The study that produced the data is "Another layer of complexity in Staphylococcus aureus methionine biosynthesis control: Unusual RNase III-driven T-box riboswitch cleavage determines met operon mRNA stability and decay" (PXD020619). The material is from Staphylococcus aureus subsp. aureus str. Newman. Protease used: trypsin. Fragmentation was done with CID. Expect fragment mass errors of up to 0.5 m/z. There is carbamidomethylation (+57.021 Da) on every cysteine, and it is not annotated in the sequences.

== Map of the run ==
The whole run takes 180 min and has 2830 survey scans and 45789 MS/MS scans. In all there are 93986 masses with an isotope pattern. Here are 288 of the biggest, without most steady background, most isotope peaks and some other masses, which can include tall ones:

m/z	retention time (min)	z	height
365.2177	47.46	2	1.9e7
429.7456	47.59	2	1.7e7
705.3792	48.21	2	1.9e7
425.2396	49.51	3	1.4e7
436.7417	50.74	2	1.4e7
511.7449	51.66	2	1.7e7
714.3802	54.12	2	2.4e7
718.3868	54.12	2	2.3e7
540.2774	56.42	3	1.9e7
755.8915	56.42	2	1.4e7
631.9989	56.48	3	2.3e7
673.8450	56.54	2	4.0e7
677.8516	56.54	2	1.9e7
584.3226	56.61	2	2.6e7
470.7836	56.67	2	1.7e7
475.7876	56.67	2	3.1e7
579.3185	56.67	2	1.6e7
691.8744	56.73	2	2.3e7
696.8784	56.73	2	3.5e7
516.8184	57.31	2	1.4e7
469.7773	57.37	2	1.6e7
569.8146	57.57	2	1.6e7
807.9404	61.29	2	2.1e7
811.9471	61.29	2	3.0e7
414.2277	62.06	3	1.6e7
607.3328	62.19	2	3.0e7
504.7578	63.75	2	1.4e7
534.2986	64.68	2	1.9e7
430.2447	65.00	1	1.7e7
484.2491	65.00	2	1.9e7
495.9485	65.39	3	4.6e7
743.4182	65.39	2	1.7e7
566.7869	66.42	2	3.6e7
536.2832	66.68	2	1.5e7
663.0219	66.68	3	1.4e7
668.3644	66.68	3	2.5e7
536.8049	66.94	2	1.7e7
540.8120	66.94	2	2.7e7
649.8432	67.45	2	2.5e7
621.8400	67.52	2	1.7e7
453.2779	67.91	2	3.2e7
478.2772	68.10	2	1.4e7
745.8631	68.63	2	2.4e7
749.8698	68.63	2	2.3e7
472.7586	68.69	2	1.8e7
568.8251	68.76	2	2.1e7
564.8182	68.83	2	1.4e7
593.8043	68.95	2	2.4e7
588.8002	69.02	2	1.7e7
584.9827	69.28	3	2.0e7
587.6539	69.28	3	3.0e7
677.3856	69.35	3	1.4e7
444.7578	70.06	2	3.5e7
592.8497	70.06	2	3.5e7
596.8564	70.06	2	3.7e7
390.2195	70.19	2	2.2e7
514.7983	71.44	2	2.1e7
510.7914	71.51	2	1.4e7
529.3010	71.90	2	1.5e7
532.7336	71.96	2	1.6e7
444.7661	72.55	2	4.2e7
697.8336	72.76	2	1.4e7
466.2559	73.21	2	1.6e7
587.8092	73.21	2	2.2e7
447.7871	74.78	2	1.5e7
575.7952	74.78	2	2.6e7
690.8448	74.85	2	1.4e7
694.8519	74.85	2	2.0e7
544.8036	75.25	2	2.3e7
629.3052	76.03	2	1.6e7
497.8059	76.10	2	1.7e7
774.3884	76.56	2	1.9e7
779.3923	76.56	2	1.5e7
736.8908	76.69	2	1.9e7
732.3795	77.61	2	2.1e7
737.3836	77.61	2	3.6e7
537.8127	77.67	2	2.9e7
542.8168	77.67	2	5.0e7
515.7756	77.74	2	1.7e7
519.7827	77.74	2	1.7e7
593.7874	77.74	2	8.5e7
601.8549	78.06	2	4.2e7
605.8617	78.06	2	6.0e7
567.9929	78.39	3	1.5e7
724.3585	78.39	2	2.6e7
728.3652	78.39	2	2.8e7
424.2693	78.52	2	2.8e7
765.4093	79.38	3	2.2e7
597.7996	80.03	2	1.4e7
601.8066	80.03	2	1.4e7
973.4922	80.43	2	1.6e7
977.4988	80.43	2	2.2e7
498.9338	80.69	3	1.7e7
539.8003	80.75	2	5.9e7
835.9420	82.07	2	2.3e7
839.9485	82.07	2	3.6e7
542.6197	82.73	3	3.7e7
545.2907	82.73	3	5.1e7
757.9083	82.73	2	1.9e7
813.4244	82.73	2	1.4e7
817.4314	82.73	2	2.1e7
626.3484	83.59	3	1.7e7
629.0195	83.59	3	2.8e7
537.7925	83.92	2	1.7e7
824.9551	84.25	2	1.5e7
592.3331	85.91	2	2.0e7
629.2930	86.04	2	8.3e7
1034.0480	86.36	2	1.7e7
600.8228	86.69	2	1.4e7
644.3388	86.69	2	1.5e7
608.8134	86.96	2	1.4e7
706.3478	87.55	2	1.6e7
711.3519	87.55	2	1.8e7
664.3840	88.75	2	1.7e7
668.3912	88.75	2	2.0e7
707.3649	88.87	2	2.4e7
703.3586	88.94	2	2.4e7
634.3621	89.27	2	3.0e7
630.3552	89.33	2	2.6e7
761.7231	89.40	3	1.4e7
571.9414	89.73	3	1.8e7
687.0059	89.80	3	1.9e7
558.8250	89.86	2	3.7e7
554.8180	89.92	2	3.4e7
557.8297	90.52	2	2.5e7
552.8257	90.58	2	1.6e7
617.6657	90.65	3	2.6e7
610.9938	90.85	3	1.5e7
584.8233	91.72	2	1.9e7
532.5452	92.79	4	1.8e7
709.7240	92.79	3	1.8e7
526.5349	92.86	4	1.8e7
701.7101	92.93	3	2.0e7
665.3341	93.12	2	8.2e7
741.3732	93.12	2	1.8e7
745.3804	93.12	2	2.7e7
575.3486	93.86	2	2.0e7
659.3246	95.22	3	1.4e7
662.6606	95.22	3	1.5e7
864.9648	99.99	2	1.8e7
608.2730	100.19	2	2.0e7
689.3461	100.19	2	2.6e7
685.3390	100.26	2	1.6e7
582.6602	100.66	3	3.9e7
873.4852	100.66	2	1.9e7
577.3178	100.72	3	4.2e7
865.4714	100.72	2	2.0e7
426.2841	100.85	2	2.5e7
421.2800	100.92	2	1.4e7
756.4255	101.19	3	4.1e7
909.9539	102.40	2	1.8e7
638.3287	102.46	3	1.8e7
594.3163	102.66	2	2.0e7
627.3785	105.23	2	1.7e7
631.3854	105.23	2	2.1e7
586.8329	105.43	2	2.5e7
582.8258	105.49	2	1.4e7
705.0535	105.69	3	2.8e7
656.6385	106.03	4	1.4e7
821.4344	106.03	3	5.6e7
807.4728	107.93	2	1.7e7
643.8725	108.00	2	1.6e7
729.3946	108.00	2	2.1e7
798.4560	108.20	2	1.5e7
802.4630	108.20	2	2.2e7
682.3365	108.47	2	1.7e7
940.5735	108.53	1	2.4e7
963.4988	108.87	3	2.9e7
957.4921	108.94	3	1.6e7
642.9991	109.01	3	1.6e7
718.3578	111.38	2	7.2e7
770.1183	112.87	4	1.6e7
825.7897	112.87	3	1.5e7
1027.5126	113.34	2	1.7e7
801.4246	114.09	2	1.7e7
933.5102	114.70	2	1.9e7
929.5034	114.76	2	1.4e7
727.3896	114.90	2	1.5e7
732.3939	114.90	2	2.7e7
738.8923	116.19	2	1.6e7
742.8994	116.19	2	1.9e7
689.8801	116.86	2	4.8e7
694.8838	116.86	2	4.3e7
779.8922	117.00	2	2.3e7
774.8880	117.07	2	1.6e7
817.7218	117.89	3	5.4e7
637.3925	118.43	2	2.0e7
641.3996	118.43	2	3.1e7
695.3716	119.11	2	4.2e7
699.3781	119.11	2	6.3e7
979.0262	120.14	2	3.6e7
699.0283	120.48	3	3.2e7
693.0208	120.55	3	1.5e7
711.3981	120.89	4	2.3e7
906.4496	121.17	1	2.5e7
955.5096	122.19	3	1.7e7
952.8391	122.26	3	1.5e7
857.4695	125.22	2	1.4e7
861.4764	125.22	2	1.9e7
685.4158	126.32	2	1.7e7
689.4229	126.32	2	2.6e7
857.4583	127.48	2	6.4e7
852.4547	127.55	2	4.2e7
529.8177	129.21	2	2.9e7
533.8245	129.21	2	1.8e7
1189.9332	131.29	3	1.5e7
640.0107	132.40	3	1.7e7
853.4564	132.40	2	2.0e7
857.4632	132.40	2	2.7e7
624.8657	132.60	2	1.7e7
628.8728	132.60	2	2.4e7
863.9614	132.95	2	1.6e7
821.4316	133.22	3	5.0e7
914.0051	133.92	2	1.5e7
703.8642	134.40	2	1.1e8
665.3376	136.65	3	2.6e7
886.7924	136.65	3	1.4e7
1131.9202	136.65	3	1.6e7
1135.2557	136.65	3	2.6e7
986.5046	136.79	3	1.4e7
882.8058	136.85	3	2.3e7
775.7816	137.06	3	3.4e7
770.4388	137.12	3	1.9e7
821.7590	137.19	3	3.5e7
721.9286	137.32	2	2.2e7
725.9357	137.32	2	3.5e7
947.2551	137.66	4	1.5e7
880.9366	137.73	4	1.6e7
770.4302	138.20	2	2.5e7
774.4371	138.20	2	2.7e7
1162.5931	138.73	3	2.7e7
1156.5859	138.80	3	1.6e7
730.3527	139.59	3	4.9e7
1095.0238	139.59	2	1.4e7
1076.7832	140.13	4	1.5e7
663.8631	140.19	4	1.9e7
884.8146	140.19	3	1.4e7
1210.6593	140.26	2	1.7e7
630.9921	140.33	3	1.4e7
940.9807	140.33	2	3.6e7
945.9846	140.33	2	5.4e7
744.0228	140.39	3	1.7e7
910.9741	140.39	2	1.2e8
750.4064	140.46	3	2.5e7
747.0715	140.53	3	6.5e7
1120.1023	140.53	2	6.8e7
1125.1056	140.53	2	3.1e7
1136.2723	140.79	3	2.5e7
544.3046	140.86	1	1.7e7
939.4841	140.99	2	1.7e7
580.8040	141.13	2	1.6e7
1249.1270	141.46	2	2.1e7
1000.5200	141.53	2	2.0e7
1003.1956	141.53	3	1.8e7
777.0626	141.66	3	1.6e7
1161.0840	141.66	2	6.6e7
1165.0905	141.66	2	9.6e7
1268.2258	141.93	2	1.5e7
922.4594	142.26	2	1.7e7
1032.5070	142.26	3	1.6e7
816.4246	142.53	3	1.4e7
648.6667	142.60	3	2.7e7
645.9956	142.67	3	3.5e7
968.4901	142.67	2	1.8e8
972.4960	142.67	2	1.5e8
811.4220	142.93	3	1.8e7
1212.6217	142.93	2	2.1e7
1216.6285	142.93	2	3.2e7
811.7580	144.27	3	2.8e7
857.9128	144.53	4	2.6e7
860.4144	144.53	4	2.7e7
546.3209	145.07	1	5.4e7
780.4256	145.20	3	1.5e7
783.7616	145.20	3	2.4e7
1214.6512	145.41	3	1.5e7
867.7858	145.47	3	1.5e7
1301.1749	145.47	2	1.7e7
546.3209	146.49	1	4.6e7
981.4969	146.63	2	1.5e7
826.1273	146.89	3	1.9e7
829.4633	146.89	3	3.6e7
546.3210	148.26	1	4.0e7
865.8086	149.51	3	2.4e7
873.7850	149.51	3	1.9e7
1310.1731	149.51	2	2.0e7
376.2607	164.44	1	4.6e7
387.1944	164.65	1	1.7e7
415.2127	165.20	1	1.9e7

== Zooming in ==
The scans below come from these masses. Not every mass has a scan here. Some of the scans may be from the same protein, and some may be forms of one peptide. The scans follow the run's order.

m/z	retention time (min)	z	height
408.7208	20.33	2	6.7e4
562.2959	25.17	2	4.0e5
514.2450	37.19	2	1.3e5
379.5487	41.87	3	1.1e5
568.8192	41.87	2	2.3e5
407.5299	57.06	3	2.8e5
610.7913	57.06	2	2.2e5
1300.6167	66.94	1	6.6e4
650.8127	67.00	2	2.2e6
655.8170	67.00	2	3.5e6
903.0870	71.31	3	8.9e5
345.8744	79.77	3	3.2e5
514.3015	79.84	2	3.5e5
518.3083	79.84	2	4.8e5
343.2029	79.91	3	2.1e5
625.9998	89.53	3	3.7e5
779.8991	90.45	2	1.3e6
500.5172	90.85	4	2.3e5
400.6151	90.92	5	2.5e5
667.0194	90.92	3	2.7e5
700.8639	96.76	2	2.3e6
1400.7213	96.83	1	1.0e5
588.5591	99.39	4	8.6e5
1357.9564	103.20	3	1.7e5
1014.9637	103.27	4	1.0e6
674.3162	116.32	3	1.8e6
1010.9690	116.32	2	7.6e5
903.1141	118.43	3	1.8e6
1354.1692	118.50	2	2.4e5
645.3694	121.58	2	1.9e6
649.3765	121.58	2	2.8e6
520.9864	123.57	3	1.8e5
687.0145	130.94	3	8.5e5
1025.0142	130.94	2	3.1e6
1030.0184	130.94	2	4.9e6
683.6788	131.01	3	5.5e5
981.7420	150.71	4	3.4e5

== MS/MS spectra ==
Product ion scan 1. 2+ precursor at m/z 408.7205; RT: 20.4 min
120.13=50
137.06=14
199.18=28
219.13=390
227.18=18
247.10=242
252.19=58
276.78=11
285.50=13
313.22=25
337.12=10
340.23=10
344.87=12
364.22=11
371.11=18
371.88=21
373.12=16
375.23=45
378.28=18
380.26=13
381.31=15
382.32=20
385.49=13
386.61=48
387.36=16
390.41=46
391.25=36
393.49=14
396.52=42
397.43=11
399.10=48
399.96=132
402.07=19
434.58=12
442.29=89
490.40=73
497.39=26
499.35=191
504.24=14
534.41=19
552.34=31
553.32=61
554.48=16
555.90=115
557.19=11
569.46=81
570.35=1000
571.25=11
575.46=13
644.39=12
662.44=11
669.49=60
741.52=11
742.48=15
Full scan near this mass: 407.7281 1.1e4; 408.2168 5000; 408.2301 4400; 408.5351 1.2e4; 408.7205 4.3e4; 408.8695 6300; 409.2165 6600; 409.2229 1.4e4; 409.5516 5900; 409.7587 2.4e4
Peak identities:
y3: 313.22
y4: 442.29
y5: 570.35
y6: 669.49
b2: 247.10
b3: 375.23
y5-H2O: 552.34
y5-NH3: 553.32
a2: 219.13
p-H2O++: 399.96
y5-NH3 iso1: 554.48
y5 iso1: 571.25
Leading candidate: FVQESAK(+8)
Conf.: 0.99
From: Pyruvate carboxylase (pycA, A0A0H3JRU9)

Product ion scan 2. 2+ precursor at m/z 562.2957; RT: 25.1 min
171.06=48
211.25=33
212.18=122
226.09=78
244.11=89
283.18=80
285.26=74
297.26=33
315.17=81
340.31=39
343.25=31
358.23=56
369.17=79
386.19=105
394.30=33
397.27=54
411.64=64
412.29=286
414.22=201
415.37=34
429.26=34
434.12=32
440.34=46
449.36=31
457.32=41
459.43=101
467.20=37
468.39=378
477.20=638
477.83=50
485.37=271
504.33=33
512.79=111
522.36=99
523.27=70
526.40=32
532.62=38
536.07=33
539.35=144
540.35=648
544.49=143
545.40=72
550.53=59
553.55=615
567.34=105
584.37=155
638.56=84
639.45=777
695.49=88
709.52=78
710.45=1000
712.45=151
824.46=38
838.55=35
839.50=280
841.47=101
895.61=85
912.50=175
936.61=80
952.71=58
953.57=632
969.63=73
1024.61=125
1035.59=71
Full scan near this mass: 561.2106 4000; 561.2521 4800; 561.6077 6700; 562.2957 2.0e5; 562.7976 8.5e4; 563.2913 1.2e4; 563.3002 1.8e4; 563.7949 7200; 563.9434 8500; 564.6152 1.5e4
Peak identities:
y2: 212.18
y3: 283.18
y4: 412.29
y5: 540.35
y6: 639.45
y7: 710.45
y8: 839.50
y9: 953.57
y9++: 477.20
y10: 1024.61
y10++: 512.79
b2: 171.06
b3: 285.26
b4: 414.22
b5: 485.37
b6: 584.37
b7: 712.45
b8: 841.47
b9: 912.50
b10: 969.63
y4-H2O: 394.30
y5-H2O: 522.36
y9-NH3: 936.61
b4-NH3: 397.27
b5-H2O: 467.20
b6-NH3: 567.34
b7-NH3: 695.49
b8-NH3: 824.46
a4: 386.19
a5: 457.32
y9-H2O++ or b5-NH3: 468.39
p-H2O++: 553.55
b4 iso1: 415.37
Leading candidate: VANEAVQEAGK(+8)
Conf.: 0.99
From: Pyruvate carboxylase (pycA, A0A0H3JRU9)

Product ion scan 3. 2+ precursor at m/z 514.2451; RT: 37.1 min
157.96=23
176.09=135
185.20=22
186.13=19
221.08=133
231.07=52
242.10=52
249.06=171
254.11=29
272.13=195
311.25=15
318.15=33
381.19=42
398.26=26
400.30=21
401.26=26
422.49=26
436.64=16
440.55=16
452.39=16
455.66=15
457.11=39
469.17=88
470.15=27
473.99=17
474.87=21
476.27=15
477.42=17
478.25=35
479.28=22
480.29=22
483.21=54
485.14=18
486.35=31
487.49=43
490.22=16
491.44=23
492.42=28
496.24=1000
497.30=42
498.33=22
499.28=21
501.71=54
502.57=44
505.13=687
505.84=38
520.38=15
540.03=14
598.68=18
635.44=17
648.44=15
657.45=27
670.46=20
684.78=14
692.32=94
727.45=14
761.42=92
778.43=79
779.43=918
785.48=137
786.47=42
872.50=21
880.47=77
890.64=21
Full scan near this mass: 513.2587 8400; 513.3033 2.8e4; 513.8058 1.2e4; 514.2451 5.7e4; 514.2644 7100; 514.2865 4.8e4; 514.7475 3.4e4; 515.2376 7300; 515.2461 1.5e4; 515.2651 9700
Peak identities:
y6: 692.32
y7: 779.43
y8: 880.47
b2: 249.06
y7-H2O: 761.42
b2-H2O: 231.07
a2: 221.08
p-H2O++: 505.13
Leading candidate: FTSGDYTTK(+8)
Conf.: 0.99
From: Pyruvate carboxylase (pycA, A0A0H3JRU9)

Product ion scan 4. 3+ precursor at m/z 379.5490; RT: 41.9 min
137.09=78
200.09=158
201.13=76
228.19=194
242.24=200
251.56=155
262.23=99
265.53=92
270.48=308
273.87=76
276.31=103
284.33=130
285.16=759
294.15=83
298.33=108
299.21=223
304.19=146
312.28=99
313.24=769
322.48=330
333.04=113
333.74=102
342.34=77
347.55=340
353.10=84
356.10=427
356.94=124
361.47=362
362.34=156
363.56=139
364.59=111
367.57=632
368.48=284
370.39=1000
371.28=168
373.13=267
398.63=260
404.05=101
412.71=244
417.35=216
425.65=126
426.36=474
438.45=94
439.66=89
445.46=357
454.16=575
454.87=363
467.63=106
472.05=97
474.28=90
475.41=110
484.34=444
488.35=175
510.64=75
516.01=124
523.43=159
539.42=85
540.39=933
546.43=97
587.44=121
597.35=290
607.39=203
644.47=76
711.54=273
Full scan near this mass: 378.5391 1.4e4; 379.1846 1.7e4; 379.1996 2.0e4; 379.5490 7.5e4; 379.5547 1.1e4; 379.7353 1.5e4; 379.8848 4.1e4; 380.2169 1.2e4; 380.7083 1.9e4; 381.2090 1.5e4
Peak identities:
y2: 242.24
y3: 313.24
y4: 426.36
y5: 540.39
y5++: 270.48
b4: 484.34
b5: 597.35
b5++: 299.21
b6++: 356.10
b7++: 412.71
y1-H2O: 137.09
Leading candidate: TK(+8)DMINIASK(+8)
Conf.: 0.99
From: Pyruvate carboxylase (pycA, A0A0H3JRU9)

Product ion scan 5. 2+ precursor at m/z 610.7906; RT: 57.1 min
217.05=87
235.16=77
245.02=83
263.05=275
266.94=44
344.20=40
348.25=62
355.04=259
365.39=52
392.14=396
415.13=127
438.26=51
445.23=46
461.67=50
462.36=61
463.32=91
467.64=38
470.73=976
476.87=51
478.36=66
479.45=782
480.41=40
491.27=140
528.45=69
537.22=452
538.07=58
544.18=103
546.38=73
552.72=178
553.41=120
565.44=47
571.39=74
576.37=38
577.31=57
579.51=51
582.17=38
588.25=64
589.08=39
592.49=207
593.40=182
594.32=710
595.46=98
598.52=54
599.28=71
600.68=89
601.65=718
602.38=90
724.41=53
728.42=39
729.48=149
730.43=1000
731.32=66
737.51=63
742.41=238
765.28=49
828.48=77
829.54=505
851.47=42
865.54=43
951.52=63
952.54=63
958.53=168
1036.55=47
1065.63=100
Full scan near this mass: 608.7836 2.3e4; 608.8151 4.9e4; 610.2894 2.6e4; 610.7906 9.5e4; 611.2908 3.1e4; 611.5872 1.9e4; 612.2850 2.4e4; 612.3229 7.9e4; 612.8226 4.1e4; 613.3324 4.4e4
Peak identities:
y2: 348.25
y3: 479.45
y4: 594.32
y5: 730.43
y6: 829.54
y6++: 415.13
y7: 958.53
y8++: 537.22
b2: 263.05
b3: 392.14
b4: 491.27
b6: 742.41
b8: 1036.55
y4-H2O: 576.37
y4-NH3: 577.31
b2-H2O: 245.02
b6-H2O: 724.41
a2: 235.16
a4: 463.32
p-H2O++: 601.65
y3 iso1: 480.41
y4 iso1: 595.46
y5 iso1: 731.32
Leading candidate: FDEVK(+8)DMYR(+10)
Conf.: 0.99
From: Pyruvate carboxylase (pycA, A0A0H3JRU9)

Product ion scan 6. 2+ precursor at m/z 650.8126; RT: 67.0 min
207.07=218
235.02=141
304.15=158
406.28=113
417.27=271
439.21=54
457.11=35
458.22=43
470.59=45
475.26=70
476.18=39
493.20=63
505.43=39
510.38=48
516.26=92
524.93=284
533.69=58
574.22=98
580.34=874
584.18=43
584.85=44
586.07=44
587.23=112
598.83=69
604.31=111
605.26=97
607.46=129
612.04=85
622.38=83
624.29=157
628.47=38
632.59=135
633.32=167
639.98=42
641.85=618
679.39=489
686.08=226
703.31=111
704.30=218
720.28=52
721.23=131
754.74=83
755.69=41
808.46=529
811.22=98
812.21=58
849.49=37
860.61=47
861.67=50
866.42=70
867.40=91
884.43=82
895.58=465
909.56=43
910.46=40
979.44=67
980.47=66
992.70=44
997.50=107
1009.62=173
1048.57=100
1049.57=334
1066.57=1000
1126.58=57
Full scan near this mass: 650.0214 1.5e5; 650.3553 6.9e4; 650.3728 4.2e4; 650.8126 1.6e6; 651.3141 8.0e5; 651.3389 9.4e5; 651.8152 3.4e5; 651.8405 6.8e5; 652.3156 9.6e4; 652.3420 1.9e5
Peak identities:
y2: 304.15
y3: 417.27
y4: 580.34
y5: 679.39
y6: 808.46
y7: 895.58
y8: 1009.62
y8++: 505.43
y9: 1066.57
y10++: 607.46
b2: 235.02
b4: 406.28
b5: 493.20
b6: 622.38
b7: 721.23
b8: 884.43
b9: 997.50
b10: 1126.58
y9-H2O: 1048.57
y9-NH3: 1049.57
y9-H2O++: 524.93
b5-H2O: 475.26
b6-H2O: 604.31
b7-H2O: 703.31
b7-NH3: 704.30
b8-H2O: 866.42
b8-NH3: 867.40
b9-H2O: 979.44
a2: 207.07
p-H2O++: 641.85
Leading candidate: SFGNSEVYIER
Conf.: 0.99
From: Pyruvate carboxylase (pycA, A0A0H3JRU9)

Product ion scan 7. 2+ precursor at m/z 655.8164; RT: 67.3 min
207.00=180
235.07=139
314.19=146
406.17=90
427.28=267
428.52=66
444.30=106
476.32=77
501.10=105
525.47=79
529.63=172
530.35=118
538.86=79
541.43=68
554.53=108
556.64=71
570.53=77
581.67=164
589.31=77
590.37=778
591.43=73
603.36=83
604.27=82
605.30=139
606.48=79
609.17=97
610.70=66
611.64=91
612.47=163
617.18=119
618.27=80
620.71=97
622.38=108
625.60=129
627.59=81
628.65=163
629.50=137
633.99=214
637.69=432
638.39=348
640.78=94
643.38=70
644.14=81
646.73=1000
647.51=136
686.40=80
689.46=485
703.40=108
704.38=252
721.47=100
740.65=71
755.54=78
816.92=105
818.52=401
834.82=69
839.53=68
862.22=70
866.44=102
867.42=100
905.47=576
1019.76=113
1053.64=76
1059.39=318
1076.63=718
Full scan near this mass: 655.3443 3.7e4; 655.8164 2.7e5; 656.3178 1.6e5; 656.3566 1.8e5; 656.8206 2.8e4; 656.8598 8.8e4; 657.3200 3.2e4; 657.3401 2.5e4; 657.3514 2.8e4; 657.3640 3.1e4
Against scan 6, the neutral mass is about 10.01 Da heavier. The peaks in common include scan 6's b2, b4, b6 and b7. Moved by the same mass: that scan's y2 to 314.19, y3 to 427.28, y4 to 590.37, y5 to 689.46, y6 to 818.52.
Peak identities:
y2: 314.19
y3: 427.28
y4: 590.37
y5: 689.46
y6: 818.52
y7: 905.47
y9: 1076.63
y9++: 538.86
y10++: 612.47
b2: 235.07
b4: 406.17
b6: 622.38
b7: 721.47
b5-NH3: 476.32
b6-NH3: 605.30
b7-H2O: 703.40
b7-NH3: 704.38
b8-H2O: 866.44
p-H2O++: 646.73
y4 iso1: 591.43
Leading candidate: SFGNSEVYIER(+10)
Conf.: 0.99
From: Pyruvate carboxylase (pycA, A0A0H3JRU9)

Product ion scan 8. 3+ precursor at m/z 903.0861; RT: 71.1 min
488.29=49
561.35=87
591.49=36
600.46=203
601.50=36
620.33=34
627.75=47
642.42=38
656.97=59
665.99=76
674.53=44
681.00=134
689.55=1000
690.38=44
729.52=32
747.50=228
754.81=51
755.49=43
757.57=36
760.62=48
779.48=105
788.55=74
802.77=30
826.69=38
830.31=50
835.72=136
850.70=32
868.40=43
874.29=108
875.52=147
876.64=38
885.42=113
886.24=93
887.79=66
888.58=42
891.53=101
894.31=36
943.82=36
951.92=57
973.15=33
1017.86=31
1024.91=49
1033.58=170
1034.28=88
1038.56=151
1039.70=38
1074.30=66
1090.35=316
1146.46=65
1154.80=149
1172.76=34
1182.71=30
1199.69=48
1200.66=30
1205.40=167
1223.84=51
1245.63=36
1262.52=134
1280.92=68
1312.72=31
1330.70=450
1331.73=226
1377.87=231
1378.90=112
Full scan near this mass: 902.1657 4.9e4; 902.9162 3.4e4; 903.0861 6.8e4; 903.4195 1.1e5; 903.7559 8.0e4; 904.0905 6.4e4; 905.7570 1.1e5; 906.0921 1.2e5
Peak identities:
y5: 561.35
y6: 674.53
y7: 788.55
y8: 875.52
y9: 1038.56
y13: 1377.87
y13++: 689.55
y18++: 1033.58
y19++: 1090.35
y20++: 1154.80
y21++: 1205.40
y22++: 1262.52
y23+++: 874.29
b6: 642.42
b10: 1199.69
b10++: 600.46
b11: 1330.70
b11++: 665.99
b15++: 835.72
b19++: 1074.30
b22++: 1245.63
b11-H2O: 1312.72
y8 iso1: 876.64
y9 iso1: 1039.70
b10 iso1: 1200.66
b11 iso1: 1331.73
y13 iso1: 1378.90
Leading candidate: SPNTEIYQHEMPGGQYSNLSQQAK
Conf.: 0.99
From: Pyruvate carboxylase (pycA, A0A0H3JRU9)

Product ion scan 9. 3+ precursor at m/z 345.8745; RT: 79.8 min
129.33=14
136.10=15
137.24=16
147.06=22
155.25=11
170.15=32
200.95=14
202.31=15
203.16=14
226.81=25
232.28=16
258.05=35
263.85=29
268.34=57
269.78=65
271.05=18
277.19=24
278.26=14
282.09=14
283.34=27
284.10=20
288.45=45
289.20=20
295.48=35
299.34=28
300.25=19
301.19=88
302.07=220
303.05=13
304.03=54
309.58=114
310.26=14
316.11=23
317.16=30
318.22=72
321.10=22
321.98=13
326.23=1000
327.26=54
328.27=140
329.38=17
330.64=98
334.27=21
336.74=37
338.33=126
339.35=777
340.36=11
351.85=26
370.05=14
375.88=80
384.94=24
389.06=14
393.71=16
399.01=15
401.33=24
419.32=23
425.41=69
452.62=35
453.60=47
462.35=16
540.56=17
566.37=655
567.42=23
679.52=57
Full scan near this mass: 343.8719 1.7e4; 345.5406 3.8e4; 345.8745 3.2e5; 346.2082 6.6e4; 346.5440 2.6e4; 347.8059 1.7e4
Peak identities:
y2: 268.34
y3: 339.35
y4++: 226.81
y5++: 283.34
y6++: 351.85
y7++: 425.41
b3: 334.27
b7++: 384.94
b5-H2O: 566.37
b5-H2O iso1: 567.42
Leading candidate: EGFHILAIK(+8)
Conf.: 0.99
From: Pyruvate carboxylase (pycA, A0A0H3JRU9)

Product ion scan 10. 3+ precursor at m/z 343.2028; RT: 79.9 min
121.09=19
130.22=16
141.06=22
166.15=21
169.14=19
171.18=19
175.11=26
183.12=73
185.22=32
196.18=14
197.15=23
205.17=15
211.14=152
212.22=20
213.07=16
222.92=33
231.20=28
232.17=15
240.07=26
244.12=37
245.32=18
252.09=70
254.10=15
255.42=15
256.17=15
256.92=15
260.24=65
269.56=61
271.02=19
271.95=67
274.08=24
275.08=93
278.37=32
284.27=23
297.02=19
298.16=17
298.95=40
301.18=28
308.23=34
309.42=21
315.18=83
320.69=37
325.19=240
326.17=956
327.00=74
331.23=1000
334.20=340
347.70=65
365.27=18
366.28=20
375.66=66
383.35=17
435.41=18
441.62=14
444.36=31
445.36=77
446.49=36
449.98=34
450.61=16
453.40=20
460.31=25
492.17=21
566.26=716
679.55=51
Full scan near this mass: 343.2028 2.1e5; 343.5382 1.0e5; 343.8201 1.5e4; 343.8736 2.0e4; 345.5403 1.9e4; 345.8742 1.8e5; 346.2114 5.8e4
Compared with scan 9, this peptide measures about 8.02 Da lighter. Shared peaks include scan 9's b3. Shifted by that mass, divided by the ion's charge: that scan's y2 to 260.24, y3 to 331.23, y4++ to 222.92.
Peak identities:
y2: 260.24
y3: 331.23
y4: 444.36
y4++: 222.92
y8++: 449.98
b3: 334.20
b5-H2O: 566.26
Leading candidate: EGFHILAIK
Conf.: 0.95
From: Pyruvate carboxylase (pycA, A0A0H3JRU9)

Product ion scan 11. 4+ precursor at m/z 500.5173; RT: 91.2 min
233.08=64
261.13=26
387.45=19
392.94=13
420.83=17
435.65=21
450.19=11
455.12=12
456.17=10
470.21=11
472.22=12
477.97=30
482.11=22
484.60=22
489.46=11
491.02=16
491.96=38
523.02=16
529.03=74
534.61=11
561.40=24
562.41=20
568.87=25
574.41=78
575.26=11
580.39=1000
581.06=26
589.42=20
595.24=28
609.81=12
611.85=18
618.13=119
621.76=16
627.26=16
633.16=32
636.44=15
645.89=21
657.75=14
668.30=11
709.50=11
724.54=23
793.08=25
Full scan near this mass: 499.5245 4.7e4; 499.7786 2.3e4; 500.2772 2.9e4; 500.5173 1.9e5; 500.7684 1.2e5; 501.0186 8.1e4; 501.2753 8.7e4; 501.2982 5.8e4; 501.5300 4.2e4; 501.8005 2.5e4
Peak identities:
y12++: 724.54
y13++: 793.08
y16+++: 618.13
b2: 261.13
b10++: 580.39
b11++: 645.89
a2: 233.08
Leading candidate: FIGPHLEHLDMFGDK(+8)VK(+8)
Conf.: 0.99
From: Pyruvate carboxylase (pycA, A0A0H3JRU9)

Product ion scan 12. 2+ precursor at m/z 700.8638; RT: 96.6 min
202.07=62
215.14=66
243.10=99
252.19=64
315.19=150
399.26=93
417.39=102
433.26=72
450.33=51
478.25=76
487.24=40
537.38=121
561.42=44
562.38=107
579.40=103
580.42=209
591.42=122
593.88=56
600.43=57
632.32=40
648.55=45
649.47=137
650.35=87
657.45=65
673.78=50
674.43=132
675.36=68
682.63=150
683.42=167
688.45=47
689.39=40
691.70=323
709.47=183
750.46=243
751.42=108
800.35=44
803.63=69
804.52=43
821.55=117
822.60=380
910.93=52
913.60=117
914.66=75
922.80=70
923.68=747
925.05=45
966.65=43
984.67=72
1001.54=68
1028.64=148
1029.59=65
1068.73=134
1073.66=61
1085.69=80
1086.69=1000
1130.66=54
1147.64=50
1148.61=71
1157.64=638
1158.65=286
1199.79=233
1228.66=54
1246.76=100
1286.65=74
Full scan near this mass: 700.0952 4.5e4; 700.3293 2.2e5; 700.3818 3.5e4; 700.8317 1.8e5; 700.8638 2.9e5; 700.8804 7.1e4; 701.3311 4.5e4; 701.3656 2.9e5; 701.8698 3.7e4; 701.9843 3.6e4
Peak identities:
y3: 417.39
y4: 580.42
y5: 709.47
y6: 822.60
y7: 923.68
y8: 1086.69
y9: 1199.79
y9++: 600.43
y10++: 657.45
b2: 202.07
b3: 315.19
b4: 478.25
b5: 579.40
b7: 821.55
b8: 984.67
b9: 1147.64
b10: 1246.76
y8-H2O: 1068.73
y9-H2O++: 591.42
b5-H2O: 561.42
b6-H2O: 674.43
b7-H2O: 803.63
b8-H2O: 966.65
b9-NH3: 1130.66
b10-H2O: 1228.66
a4: 450.33
b5-NH3 or y4-H2O: 562.38
p-H2O++: 691.70
Leading candidate: SNIYTLEYYVK(+8)
Conf.: 0.99
From: Pyruvate carboxylase (pycA, A0A0H3JRU9)

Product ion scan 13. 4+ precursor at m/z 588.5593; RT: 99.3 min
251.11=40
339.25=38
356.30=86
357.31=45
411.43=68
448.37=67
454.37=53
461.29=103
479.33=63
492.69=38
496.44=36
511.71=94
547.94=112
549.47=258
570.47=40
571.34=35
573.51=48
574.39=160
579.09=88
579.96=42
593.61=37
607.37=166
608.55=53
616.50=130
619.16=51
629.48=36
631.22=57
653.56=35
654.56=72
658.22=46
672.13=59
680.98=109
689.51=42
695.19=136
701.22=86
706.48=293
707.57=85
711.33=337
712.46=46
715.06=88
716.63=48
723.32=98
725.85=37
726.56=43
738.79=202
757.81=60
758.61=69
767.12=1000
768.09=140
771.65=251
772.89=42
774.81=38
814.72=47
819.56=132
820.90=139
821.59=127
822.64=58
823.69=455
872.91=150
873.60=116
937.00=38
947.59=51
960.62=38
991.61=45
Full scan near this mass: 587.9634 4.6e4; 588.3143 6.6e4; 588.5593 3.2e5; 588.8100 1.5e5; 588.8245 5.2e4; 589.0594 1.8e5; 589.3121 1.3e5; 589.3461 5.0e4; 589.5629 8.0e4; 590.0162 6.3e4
Peak identities:
y3: 461.29
y4: 574.39
y5: 711.33
y5++: 356.30
y10++: 616.50
y11++: 680.98
y13++: 767.12
y13+++: 511.71
y14++: 823.69
y14+++: 549.47
y15++: 872.91
y18+++: 701.22
b2: 251.11
b4: 479.33
b5: 607.37
b6: 706.48
b7: 819.56
b9: 991.61
b11++: 629.48
b13++: 715.06
b14++: 771.65
b15++: 820.90
b19+++: 723.32
y9++ or b15+++: 547.94
y19+++ or y12++: 738.79
b5 iso1: 608.55
b6 iso1: 707.57
y5 iso1: 712.46
Leading candidate: HIEVQVIGDEHGNIVHLFER(+10)
Conf.: 0.99
From: Pyruvate carboxylase (pycA, A0A0H3JRU9)

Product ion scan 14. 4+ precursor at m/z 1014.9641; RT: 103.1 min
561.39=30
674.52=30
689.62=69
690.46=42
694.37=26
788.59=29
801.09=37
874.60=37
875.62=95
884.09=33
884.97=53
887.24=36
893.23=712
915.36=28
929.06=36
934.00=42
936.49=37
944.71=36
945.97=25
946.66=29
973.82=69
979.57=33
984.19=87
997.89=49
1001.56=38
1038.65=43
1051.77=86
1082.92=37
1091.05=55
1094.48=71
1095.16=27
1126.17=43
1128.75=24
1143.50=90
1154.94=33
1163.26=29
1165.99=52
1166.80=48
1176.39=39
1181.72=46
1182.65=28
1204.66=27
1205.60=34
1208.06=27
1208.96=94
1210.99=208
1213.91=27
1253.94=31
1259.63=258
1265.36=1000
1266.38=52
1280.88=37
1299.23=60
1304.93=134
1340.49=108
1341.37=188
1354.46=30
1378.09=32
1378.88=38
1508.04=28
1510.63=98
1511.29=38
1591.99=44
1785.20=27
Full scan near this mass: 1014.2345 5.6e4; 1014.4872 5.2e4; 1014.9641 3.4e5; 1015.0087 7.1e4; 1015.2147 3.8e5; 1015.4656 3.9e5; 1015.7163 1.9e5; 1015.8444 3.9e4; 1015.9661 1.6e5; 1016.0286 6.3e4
Peak identities:
y5: 561.39
y6: 674.52
y7: 788.59
y8: 875.62
y9: 1038.65
b22++: 1340.49
Leading candidate: TYYSDFESDIKSPNTEIYQHEMPGGQYSNLSQQAK as its M+1 isotope
Conf.: 0.80
From: Pyruvate carboxylase (pycA, A0A0H3JRU9), if the peptide is right

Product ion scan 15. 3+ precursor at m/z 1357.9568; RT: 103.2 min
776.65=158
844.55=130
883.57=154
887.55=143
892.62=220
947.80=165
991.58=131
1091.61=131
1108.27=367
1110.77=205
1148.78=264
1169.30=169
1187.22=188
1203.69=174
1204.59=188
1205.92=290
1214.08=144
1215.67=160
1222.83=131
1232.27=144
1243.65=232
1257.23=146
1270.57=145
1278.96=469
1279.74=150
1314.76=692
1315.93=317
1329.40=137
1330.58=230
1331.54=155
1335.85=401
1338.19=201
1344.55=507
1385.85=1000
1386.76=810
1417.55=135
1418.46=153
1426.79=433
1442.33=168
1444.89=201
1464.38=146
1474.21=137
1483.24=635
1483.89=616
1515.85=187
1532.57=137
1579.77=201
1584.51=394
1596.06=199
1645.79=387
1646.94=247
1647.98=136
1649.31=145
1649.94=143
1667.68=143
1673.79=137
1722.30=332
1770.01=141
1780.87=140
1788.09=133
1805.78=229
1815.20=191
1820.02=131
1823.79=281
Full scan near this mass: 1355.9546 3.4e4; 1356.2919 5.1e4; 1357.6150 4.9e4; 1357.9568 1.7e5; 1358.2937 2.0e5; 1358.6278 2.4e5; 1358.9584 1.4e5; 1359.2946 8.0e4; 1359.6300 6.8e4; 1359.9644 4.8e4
Peak identities:
y8: 883.57
y13: 1385.85
y15: 1645.79
y23++: 1314.76
y30++: 1722.30
b9: 1108.27
b12: 1444.89
b20++: 1214.08
b21++: 1278.96
b22++: 1344.55
y13 iso1: 1386.76
y15 iso1: 1646.94
Leading candidate: TYYSDFESDIK(+8)SPNTEIYQHEMPGGQYSNLSQQAK(+8)
Conf.: 0.60
From: Pyruvate carboxylase (pycA, A0A0H3JRU9), if the peptide is right

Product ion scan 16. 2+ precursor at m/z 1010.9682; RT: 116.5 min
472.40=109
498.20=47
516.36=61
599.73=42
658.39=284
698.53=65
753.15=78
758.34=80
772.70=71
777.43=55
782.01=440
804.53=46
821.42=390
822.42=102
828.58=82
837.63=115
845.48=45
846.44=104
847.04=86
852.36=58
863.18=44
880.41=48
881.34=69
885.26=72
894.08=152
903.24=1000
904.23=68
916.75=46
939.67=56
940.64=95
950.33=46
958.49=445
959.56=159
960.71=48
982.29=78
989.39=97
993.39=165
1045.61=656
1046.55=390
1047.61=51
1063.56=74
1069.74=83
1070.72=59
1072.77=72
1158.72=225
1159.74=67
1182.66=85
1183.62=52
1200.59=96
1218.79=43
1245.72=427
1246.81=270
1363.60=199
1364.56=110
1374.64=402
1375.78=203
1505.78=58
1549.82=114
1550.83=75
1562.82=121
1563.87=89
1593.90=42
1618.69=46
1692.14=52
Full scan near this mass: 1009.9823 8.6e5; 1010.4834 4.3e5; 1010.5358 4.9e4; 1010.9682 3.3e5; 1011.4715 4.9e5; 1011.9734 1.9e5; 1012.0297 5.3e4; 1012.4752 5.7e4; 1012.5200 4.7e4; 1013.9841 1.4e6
Peak identities:
y4: 472.40
y5: 658.39
y6: 821.42
y7: 958.49
y8: 1045.61
y9: 1158.72
y10: 1245.72
y11: 1374.64
y12: 1505.78
y13: 1562.82
y13++: 782.01
y15++: 903.24
b5: 516.36
b10: 1063.56
b11: 1200.59
b12: 1363.60
b13: 1549.82
y6-NH3: 804.53
y14-H2O++: 837.63
y15-H2O++: 894.08
b5-H2O: 498.20
b7-H2O: 758.34
b8-H2O: 845.48
b11-H2O: 1182.66
b14-H2O: 1618.69
y14++ or b8-NH3: 846.44
y6 iso1: 822.42
y7 iso1: 959.56
y8 iso1: 1046.55
y9 iso1: 1159.74
b11-H2O iso1: 1183.62
y10 iso1: 1246.81
b12 iso1: 1364.56
y11 iso1: 1375.78
b13 iso1: 1550.83
y13 iso1: 1563.87
Leading candidate: TDIEGMESLSHYWSTVR(+10)
Conf.: 0.99
From: Pyruvate carboxylase (pycA, A0A0H3JRU9)

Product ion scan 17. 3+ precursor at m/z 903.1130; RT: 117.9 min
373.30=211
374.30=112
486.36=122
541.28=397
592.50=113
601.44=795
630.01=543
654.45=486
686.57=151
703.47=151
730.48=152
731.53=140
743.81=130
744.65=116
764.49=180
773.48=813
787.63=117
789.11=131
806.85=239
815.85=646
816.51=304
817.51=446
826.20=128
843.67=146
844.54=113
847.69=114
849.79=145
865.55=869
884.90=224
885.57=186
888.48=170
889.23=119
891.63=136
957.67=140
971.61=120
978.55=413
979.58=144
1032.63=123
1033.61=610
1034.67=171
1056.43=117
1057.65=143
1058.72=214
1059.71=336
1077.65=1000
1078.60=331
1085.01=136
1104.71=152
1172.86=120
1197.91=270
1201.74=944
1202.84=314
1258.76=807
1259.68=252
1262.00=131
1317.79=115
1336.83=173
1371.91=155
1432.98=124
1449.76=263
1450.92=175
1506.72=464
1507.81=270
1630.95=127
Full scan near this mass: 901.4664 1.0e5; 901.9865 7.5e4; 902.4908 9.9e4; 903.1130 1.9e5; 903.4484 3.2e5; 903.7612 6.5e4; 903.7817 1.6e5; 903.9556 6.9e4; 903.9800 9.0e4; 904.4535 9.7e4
Peak identities:
y4: 541.28
y5: 654.45
y6: 817.51
y8: 1033.61
y9: 1104.71
y10: 1201.74
y10++: 601.44
y11: 1258.76
y11++: 630.01
y12: 1371.91
y12++: 686.57
y13++: 743.81
y14++: 787.63
y15: 1630.95
y15++: 815.85
b4: 486.36
b8: 978.55
b9: 1077.65
b12: 1336.83
b13: 1449.76
b14: 1506.72
b22++: 1197.91
y16++ or b7: 865.55
b8 iso1: 979.58
y8 iso1: 1034.67
b9 iso1: 1078.60
y10 iso1: 1202.84
y11 iso1: 1259.68
b13 iso1: 1450.92
b14 iso1: 1507.81
Leading candidate: YK(+8)ADESYLVGSDLGPAESYLNIER(+10)
Conf.: 0.99
From: Pyruvate carboxylase (pycA, A0A0H3JRU9)

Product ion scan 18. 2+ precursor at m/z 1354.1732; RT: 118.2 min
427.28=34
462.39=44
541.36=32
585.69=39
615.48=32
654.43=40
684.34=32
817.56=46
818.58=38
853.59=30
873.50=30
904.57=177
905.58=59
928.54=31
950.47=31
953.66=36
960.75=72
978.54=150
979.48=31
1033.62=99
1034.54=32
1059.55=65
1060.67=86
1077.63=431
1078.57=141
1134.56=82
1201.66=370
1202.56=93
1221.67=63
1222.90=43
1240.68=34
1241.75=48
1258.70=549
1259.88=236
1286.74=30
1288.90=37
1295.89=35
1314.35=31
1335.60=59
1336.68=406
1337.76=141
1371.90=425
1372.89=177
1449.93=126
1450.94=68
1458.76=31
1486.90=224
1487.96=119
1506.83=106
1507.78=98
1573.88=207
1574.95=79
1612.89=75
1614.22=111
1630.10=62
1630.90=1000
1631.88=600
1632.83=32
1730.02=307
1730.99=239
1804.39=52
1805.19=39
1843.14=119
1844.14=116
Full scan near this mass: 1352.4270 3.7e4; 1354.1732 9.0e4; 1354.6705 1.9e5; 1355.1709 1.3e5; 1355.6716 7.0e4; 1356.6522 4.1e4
Same neutral mass as scan 17, at another charge and at about the same time. Shared peaks include scan 17's y4, y5, y6, y8, y10, y11, y12 and y15.
Peak identities:
y3: 427.28
y4: 541.36
y5: 654.43
y6: 817.56
y7: 904.57
y8: 1033.62
y10: 1201.66
y11: 1258.70
y12: 1371.90
y13: 1486.90
y14: 1573.88
y15: 1630.90
y16: 1730.02
y17: 1843.14
b5: 615.48
b8: 978.54
b9: 1077.63
b10: 1134.56
b11: 1221.67
b12: 1336.68
b13: 1449.93
b14: 1506.83
y11-H2O: 1240.68
y11-NH3: 1241.75
y15-H2O: 1612.89
b6-H2O: 684.34
b9-H2O: 1059.55
b9-NH3: 1060.67
a8: 950.47
y7 iso1: 905.58
b8 iso1: 979.48
y8 iso1: 1034.54
b9 iso1: 1078.57
y10 iso1: 1202.56
y11 iso1: 1259.88
b12 iso1: 1337.76
y12 iso1: 1372.89
b13 iso1: 1450.94
y13 iso1: 1487.96
b14 iso1: 1507.78
y14 iso1: 1574.95
y15 iso1: 1631.88
y16 iso1: 1730.99
y17 iso1: 1844.14
Leading candidate: YK(+8)ADESYLVGSDLGPAESYLNIER(+10)
Conf.: 0.90
From: Pyruvate carboxylase (pycA, A0A0H3JRU9)

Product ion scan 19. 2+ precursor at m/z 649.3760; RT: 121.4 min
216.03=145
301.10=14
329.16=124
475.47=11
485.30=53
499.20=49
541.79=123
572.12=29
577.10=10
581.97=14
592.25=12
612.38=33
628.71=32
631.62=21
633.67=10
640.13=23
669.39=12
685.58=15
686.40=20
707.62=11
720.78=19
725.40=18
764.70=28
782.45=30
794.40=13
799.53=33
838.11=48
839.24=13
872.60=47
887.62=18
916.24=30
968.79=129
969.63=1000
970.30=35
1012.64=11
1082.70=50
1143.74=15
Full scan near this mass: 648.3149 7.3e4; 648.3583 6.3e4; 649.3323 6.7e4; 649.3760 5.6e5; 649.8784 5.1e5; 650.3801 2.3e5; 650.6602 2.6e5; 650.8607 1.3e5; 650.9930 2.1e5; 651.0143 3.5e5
Peak identities:
y4: 499.20
y5: 612.38
y7: 872.60
y8: 969.63
y8++: 485.30
y9: 1082.70
y9++: 541.79
b2: 216.03
b3: 329.16
b6: 686.40
b7: 799.53
b9: 1012.64
b6-NH3: 669.39
b7-NH3: 782.45
Leading candidate: TNIPFLINVMK(+8)
Conf.: 0.99
From: Pyruvate carboxylase (pycA, A0A0H3JRU9)

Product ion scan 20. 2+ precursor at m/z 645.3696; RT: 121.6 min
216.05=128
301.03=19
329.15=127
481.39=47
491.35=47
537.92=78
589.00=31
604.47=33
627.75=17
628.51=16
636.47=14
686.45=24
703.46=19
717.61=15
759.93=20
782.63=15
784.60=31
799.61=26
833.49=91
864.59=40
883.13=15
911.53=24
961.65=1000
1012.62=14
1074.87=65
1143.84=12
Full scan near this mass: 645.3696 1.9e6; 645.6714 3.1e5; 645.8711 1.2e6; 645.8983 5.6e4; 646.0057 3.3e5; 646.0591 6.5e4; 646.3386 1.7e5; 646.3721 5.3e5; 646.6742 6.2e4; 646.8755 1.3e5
Compared with scan 19, the neutral mass is about 8.01 Da lighter. Shared peaks include scan 19's b2, b3, b6, b7 and b9. Shifted by that mass, divided by the ion's charge: scan 19's y4 to 491.35, y5 to 604.47, y7 to 864.59, y8 to 961.65, y8++ to 481.39.
Peak identities:
y4: 491.35
y5: 604.47
y7: 864.59
y8: 961.65
y8++: 481.39
y9: 1074.87
y9++: 537.92
b2: 216.05
b3: 329.15
b6: 686.45
b7: 799.61
b9: 1012.62
Leading candidate: TNIPFLINVMK
Conf.: 0.99
From: Pyruvate carboxylase (pycA, A0A0H3JRU9)

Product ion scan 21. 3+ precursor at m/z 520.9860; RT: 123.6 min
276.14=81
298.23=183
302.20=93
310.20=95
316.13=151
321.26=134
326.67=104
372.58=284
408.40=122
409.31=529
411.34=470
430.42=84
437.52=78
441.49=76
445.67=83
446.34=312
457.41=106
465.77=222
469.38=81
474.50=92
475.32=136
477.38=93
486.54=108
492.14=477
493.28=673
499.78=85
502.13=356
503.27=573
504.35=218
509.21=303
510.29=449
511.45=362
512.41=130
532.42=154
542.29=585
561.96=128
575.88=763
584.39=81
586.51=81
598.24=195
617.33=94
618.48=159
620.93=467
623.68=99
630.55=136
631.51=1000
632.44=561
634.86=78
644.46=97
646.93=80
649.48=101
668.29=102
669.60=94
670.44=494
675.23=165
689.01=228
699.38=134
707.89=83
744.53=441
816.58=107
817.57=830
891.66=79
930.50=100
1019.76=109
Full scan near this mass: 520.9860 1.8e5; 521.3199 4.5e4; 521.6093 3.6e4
Peak identities:
y2: 298.23
y3: 411.34
y4: 542.29
y5: 670.44
y6: 817.57
y6++: 409.31
y7: 930.50
y7++: 465.77
y10++: 620.93
b3: 321.26
b5: 532.42
b6: 631.51
b7: 744.53
b8: 891.66
b8++: 446.34
b9: 1019.76
b9++: 510.29
b10++: 575.88
b12++: 689.01
b8-H2O++: 437.52
Leading candidate: K(+8)AIPNVLFQMLLR(+10)
Conf.: 0.99
From: Pyruvate carboxylase (pycA, A0A0H3JRU9)

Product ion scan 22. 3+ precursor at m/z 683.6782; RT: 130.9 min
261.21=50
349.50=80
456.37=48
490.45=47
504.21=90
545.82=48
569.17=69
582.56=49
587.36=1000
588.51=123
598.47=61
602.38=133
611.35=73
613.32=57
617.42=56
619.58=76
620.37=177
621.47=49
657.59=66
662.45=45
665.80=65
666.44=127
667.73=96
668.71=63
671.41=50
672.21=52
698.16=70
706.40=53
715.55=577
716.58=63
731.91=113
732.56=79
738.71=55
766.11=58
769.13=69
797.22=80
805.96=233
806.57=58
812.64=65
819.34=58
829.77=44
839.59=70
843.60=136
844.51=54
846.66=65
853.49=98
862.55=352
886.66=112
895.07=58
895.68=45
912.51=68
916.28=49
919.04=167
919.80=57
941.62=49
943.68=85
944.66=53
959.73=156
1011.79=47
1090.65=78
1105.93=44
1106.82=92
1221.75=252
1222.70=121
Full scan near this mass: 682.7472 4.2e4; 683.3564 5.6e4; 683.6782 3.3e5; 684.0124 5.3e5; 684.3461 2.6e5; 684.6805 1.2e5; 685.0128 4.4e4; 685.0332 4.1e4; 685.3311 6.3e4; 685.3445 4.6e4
Peak identities:
y4: 490.45
y5: 587.36
y6: 715.55
y8: 943.68
y9: 1090.65
y13++: 766.11
y15++: 895.07
b2: 261.21
b5: 620.37
b7: 846.66
b8: 959.73
b9: 1106.82
b10: 1221.75
b12++: 731.91
b8-H2O: 941.62
y5 iso1: 588.51
b5 iso1: 621.47
y6 iso1: 716.58
y8 iso1: 944.66
b10 iso1: 1222.70
Leading candidate: FIEETPELFDIQPSLDR
Conf.: 0.99
From: Pyruvate carboxylase (pycA, A0A0H3JRU9)

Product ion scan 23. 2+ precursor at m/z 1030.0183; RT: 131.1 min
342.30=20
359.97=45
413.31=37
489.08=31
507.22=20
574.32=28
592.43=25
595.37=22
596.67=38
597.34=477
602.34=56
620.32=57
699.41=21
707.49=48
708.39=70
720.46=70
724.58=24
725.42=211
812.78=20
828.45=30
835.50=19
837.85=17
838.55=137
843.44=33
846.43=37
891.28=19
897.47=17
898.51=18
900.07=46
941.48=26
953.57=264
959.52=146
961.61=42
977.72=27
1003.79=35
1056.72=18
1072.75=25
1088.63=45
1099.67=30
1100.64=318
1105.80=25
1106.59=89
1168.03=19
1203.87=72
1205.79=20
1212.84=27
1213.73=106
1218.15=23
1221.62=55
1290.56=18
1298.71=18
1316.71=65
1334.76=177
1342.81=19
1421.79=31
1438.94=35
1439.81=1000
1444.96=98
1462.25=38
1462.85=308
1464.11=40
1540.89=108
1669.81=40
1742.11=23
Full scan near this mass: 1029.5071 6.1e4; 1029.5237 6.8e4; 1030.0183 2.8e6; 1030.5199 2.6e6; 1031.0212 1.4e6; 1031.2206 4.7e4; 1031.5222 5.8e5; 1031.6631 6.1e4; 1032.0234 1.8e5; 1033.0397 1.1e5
Against scan 22, this peptide measures about 10.01 Da heavier. The peaks in common include scan 22's b5, b7, b8, b9 and b10. Shifted by that mass, divided by the ion's charge: that scan's y5 to 597.34, y6 to 725.42, y8 to 953.57, y9 to 1100.64, y15++ to 900.07.
Peak identities:
y3: 413.31
y5: 597.34
y6: 725.42
y7: 838.55
y8: 953.57
y9: 1100.64
y10: 1213.73
y12: 1439.81
y12++: 720.46
y13: 1540.89
y14: 1669.81
y15++: 900.07
b5: 620.32
b7: 846.43
b8: 959.52
b9: 1106.59
b10: 1221.62
b11: 1334.76
b12: 1462.85
y6-H2O: 707.49
y6-NH3: 708.39
y12-H2O: 1421.79
b5-H2O: 602.34
b6-H2O: 699.41
b7-H2O: 828.45
b8-H2O: 941.48
b9-H2O: 1088.63
b11-H2O: 1316.71
a5: 592.43
Leading candidate: FIEETPELFDIQPSLDR(+10)
Conf.: 0.99
From: Pyruvate carboxylase (pycA, A0A0H3JRU9)

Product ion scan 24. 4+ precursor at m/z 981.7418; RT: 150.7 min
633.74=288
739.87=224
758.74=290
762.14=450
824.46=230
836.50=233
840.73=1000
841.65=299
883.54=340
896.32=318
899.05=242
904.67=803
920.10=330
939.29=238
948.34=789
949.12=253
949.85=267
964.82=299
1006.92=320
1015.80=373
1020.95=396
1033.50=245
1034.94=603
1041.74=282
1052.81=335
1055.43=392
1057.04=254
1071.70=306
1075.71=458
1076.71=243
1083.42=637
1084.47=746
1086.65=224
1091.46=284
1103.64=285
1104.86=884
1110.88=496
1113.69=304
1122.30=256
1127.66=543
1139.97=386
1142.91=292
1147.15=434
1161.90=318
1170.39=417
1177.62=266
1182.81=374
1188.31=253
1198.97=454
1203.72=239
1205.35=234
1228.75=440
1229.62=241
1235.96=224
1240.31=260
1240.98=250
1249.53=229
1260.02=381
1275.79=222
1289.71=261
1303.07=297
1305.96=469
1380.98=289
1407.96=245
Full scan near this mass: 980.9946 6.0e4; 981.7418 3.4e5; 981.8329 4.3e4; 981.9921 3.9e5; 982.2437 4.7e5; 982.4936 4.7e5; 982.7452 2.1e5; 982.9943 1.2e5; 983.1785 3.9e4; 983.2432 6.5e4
Peak identities: no assignments
Leading candidate: unknown

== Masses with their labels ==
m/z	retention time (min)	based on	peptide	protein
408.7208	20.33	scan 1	FVQESAK(+8)	pycA
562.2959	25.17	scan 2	VANEAVQEAGK(+8)	pycA
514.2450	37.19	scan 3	FTSGDYTTK(+8)	pycA
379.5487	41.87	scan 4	TK(+8)DMINIASK(+8)	pycA
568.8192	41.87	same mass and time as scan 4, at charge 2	TK(+8)DMINIASK(+8)	pycA
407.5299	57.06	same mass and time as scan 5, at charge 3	FDEVK(+8)DMYR(+10)	pycA
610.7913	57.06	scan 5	FDEVK(+8)DMYR(+10)	pycA
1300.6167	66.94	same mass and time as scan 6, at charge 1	SFGNSEVYIER	pycA
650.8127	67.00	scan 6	SFGNSEVYIER	pycA
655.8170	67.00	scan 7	SFGNSEVYIER(+10)	pycA
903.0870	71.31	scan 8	SPNTEIYQHEMPGGQYSNLSQQAK	pycA
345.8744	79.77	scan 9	EGFHILAIK(+8)	pycA
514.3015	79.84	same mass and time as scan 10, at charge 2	EGFHILAIK	pycA
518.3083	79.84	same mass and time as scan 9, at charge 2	EGFHILAIK(+8)	pycA
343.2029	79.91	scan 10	EGFHILAIK	pycA
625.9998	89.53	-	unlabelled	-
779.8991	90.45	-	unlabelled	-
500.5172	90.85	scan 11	FIGPHLEHLDMFGDK(+8)VK(+8)	pycA
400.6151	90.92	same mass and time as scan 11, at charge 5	FIGPHLEHLDMFGDK(+8)VK(+8)	pycA
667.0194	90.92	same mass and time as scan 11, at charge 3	FIGPHLEHLDMFGDK(+8)VK(+8)	pycA
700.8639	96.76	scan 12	SNIYTLEYYVK(+8)	pycA
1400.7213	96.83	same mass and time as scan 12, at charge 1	SNIYTLEYYVK(+8)	pycA
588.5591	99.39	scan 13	HIEVQVIGDEHGNIVHLFER(+10)	pycA
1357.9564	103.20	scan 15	TYYSDFESDIK(+8)SPNTEIYQHEMPGGQYSNLSQQAK(+8) (uncertain)	pycA, if the peptide is right
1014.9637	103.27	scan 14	TYYSDFESDIKSPNTEIYQHEMPGGQYSNLSQQAK as its M+1 isotope (uncertain)	pycA, if the peptide is right
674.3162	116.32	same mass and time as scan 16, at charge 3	TDIEGMESLSHYWSTVR(+10)	pycA
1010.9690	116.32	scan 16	TDIEGMESLSHYWSTVR(+10)	pycA
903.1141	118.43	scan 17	YK(+8)ADESYLVGSDLGPAESYLNIER(+10)	pycA
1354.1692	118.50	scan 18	YK(+8)ADESYLVGSDLGPAESYLNIER(+10)	pycA
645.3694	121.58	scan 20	TNIPFLINVMK	pycA
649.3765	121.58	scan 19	TNIPFLINVMK(+8)	pycA
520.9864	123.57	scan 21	K(+8)AIPNVLFQMLLR(+10)	pycA
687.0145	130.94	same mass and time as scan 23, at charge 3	FIEETPELFDIQPSLDR(+10)	pycA
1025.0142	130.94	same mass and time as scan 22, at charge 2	FIEETPELFDIQPSLDR	pycA
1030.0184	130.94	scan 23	FIEETPELFDIQPSLDR(+10)	pycA
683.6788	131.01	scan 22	FIEETPELFDIQPSLDR	pycA
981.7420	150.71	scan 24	unlabelled	-

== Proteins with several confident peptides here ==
- Scans 1, 2, 3, 4, 5, 6, 7, 8, 9, 10, 11, 12, 13, 16, 17, 18, 19, 20, 21, 22 and 23: 16 peptides of Pyruvate carboxylase (pycA, A0A0H3JRU9). These scans cover residues 45-68, 105-121, 194-204, 211-230, 426-436, 440-465, 554-563, 602-614, 632-638, 658-668, 686-696, 704-712, 796-812, 824-847 and 855-863 of its 1150 residues. Scans 14 and 15 may belong here too.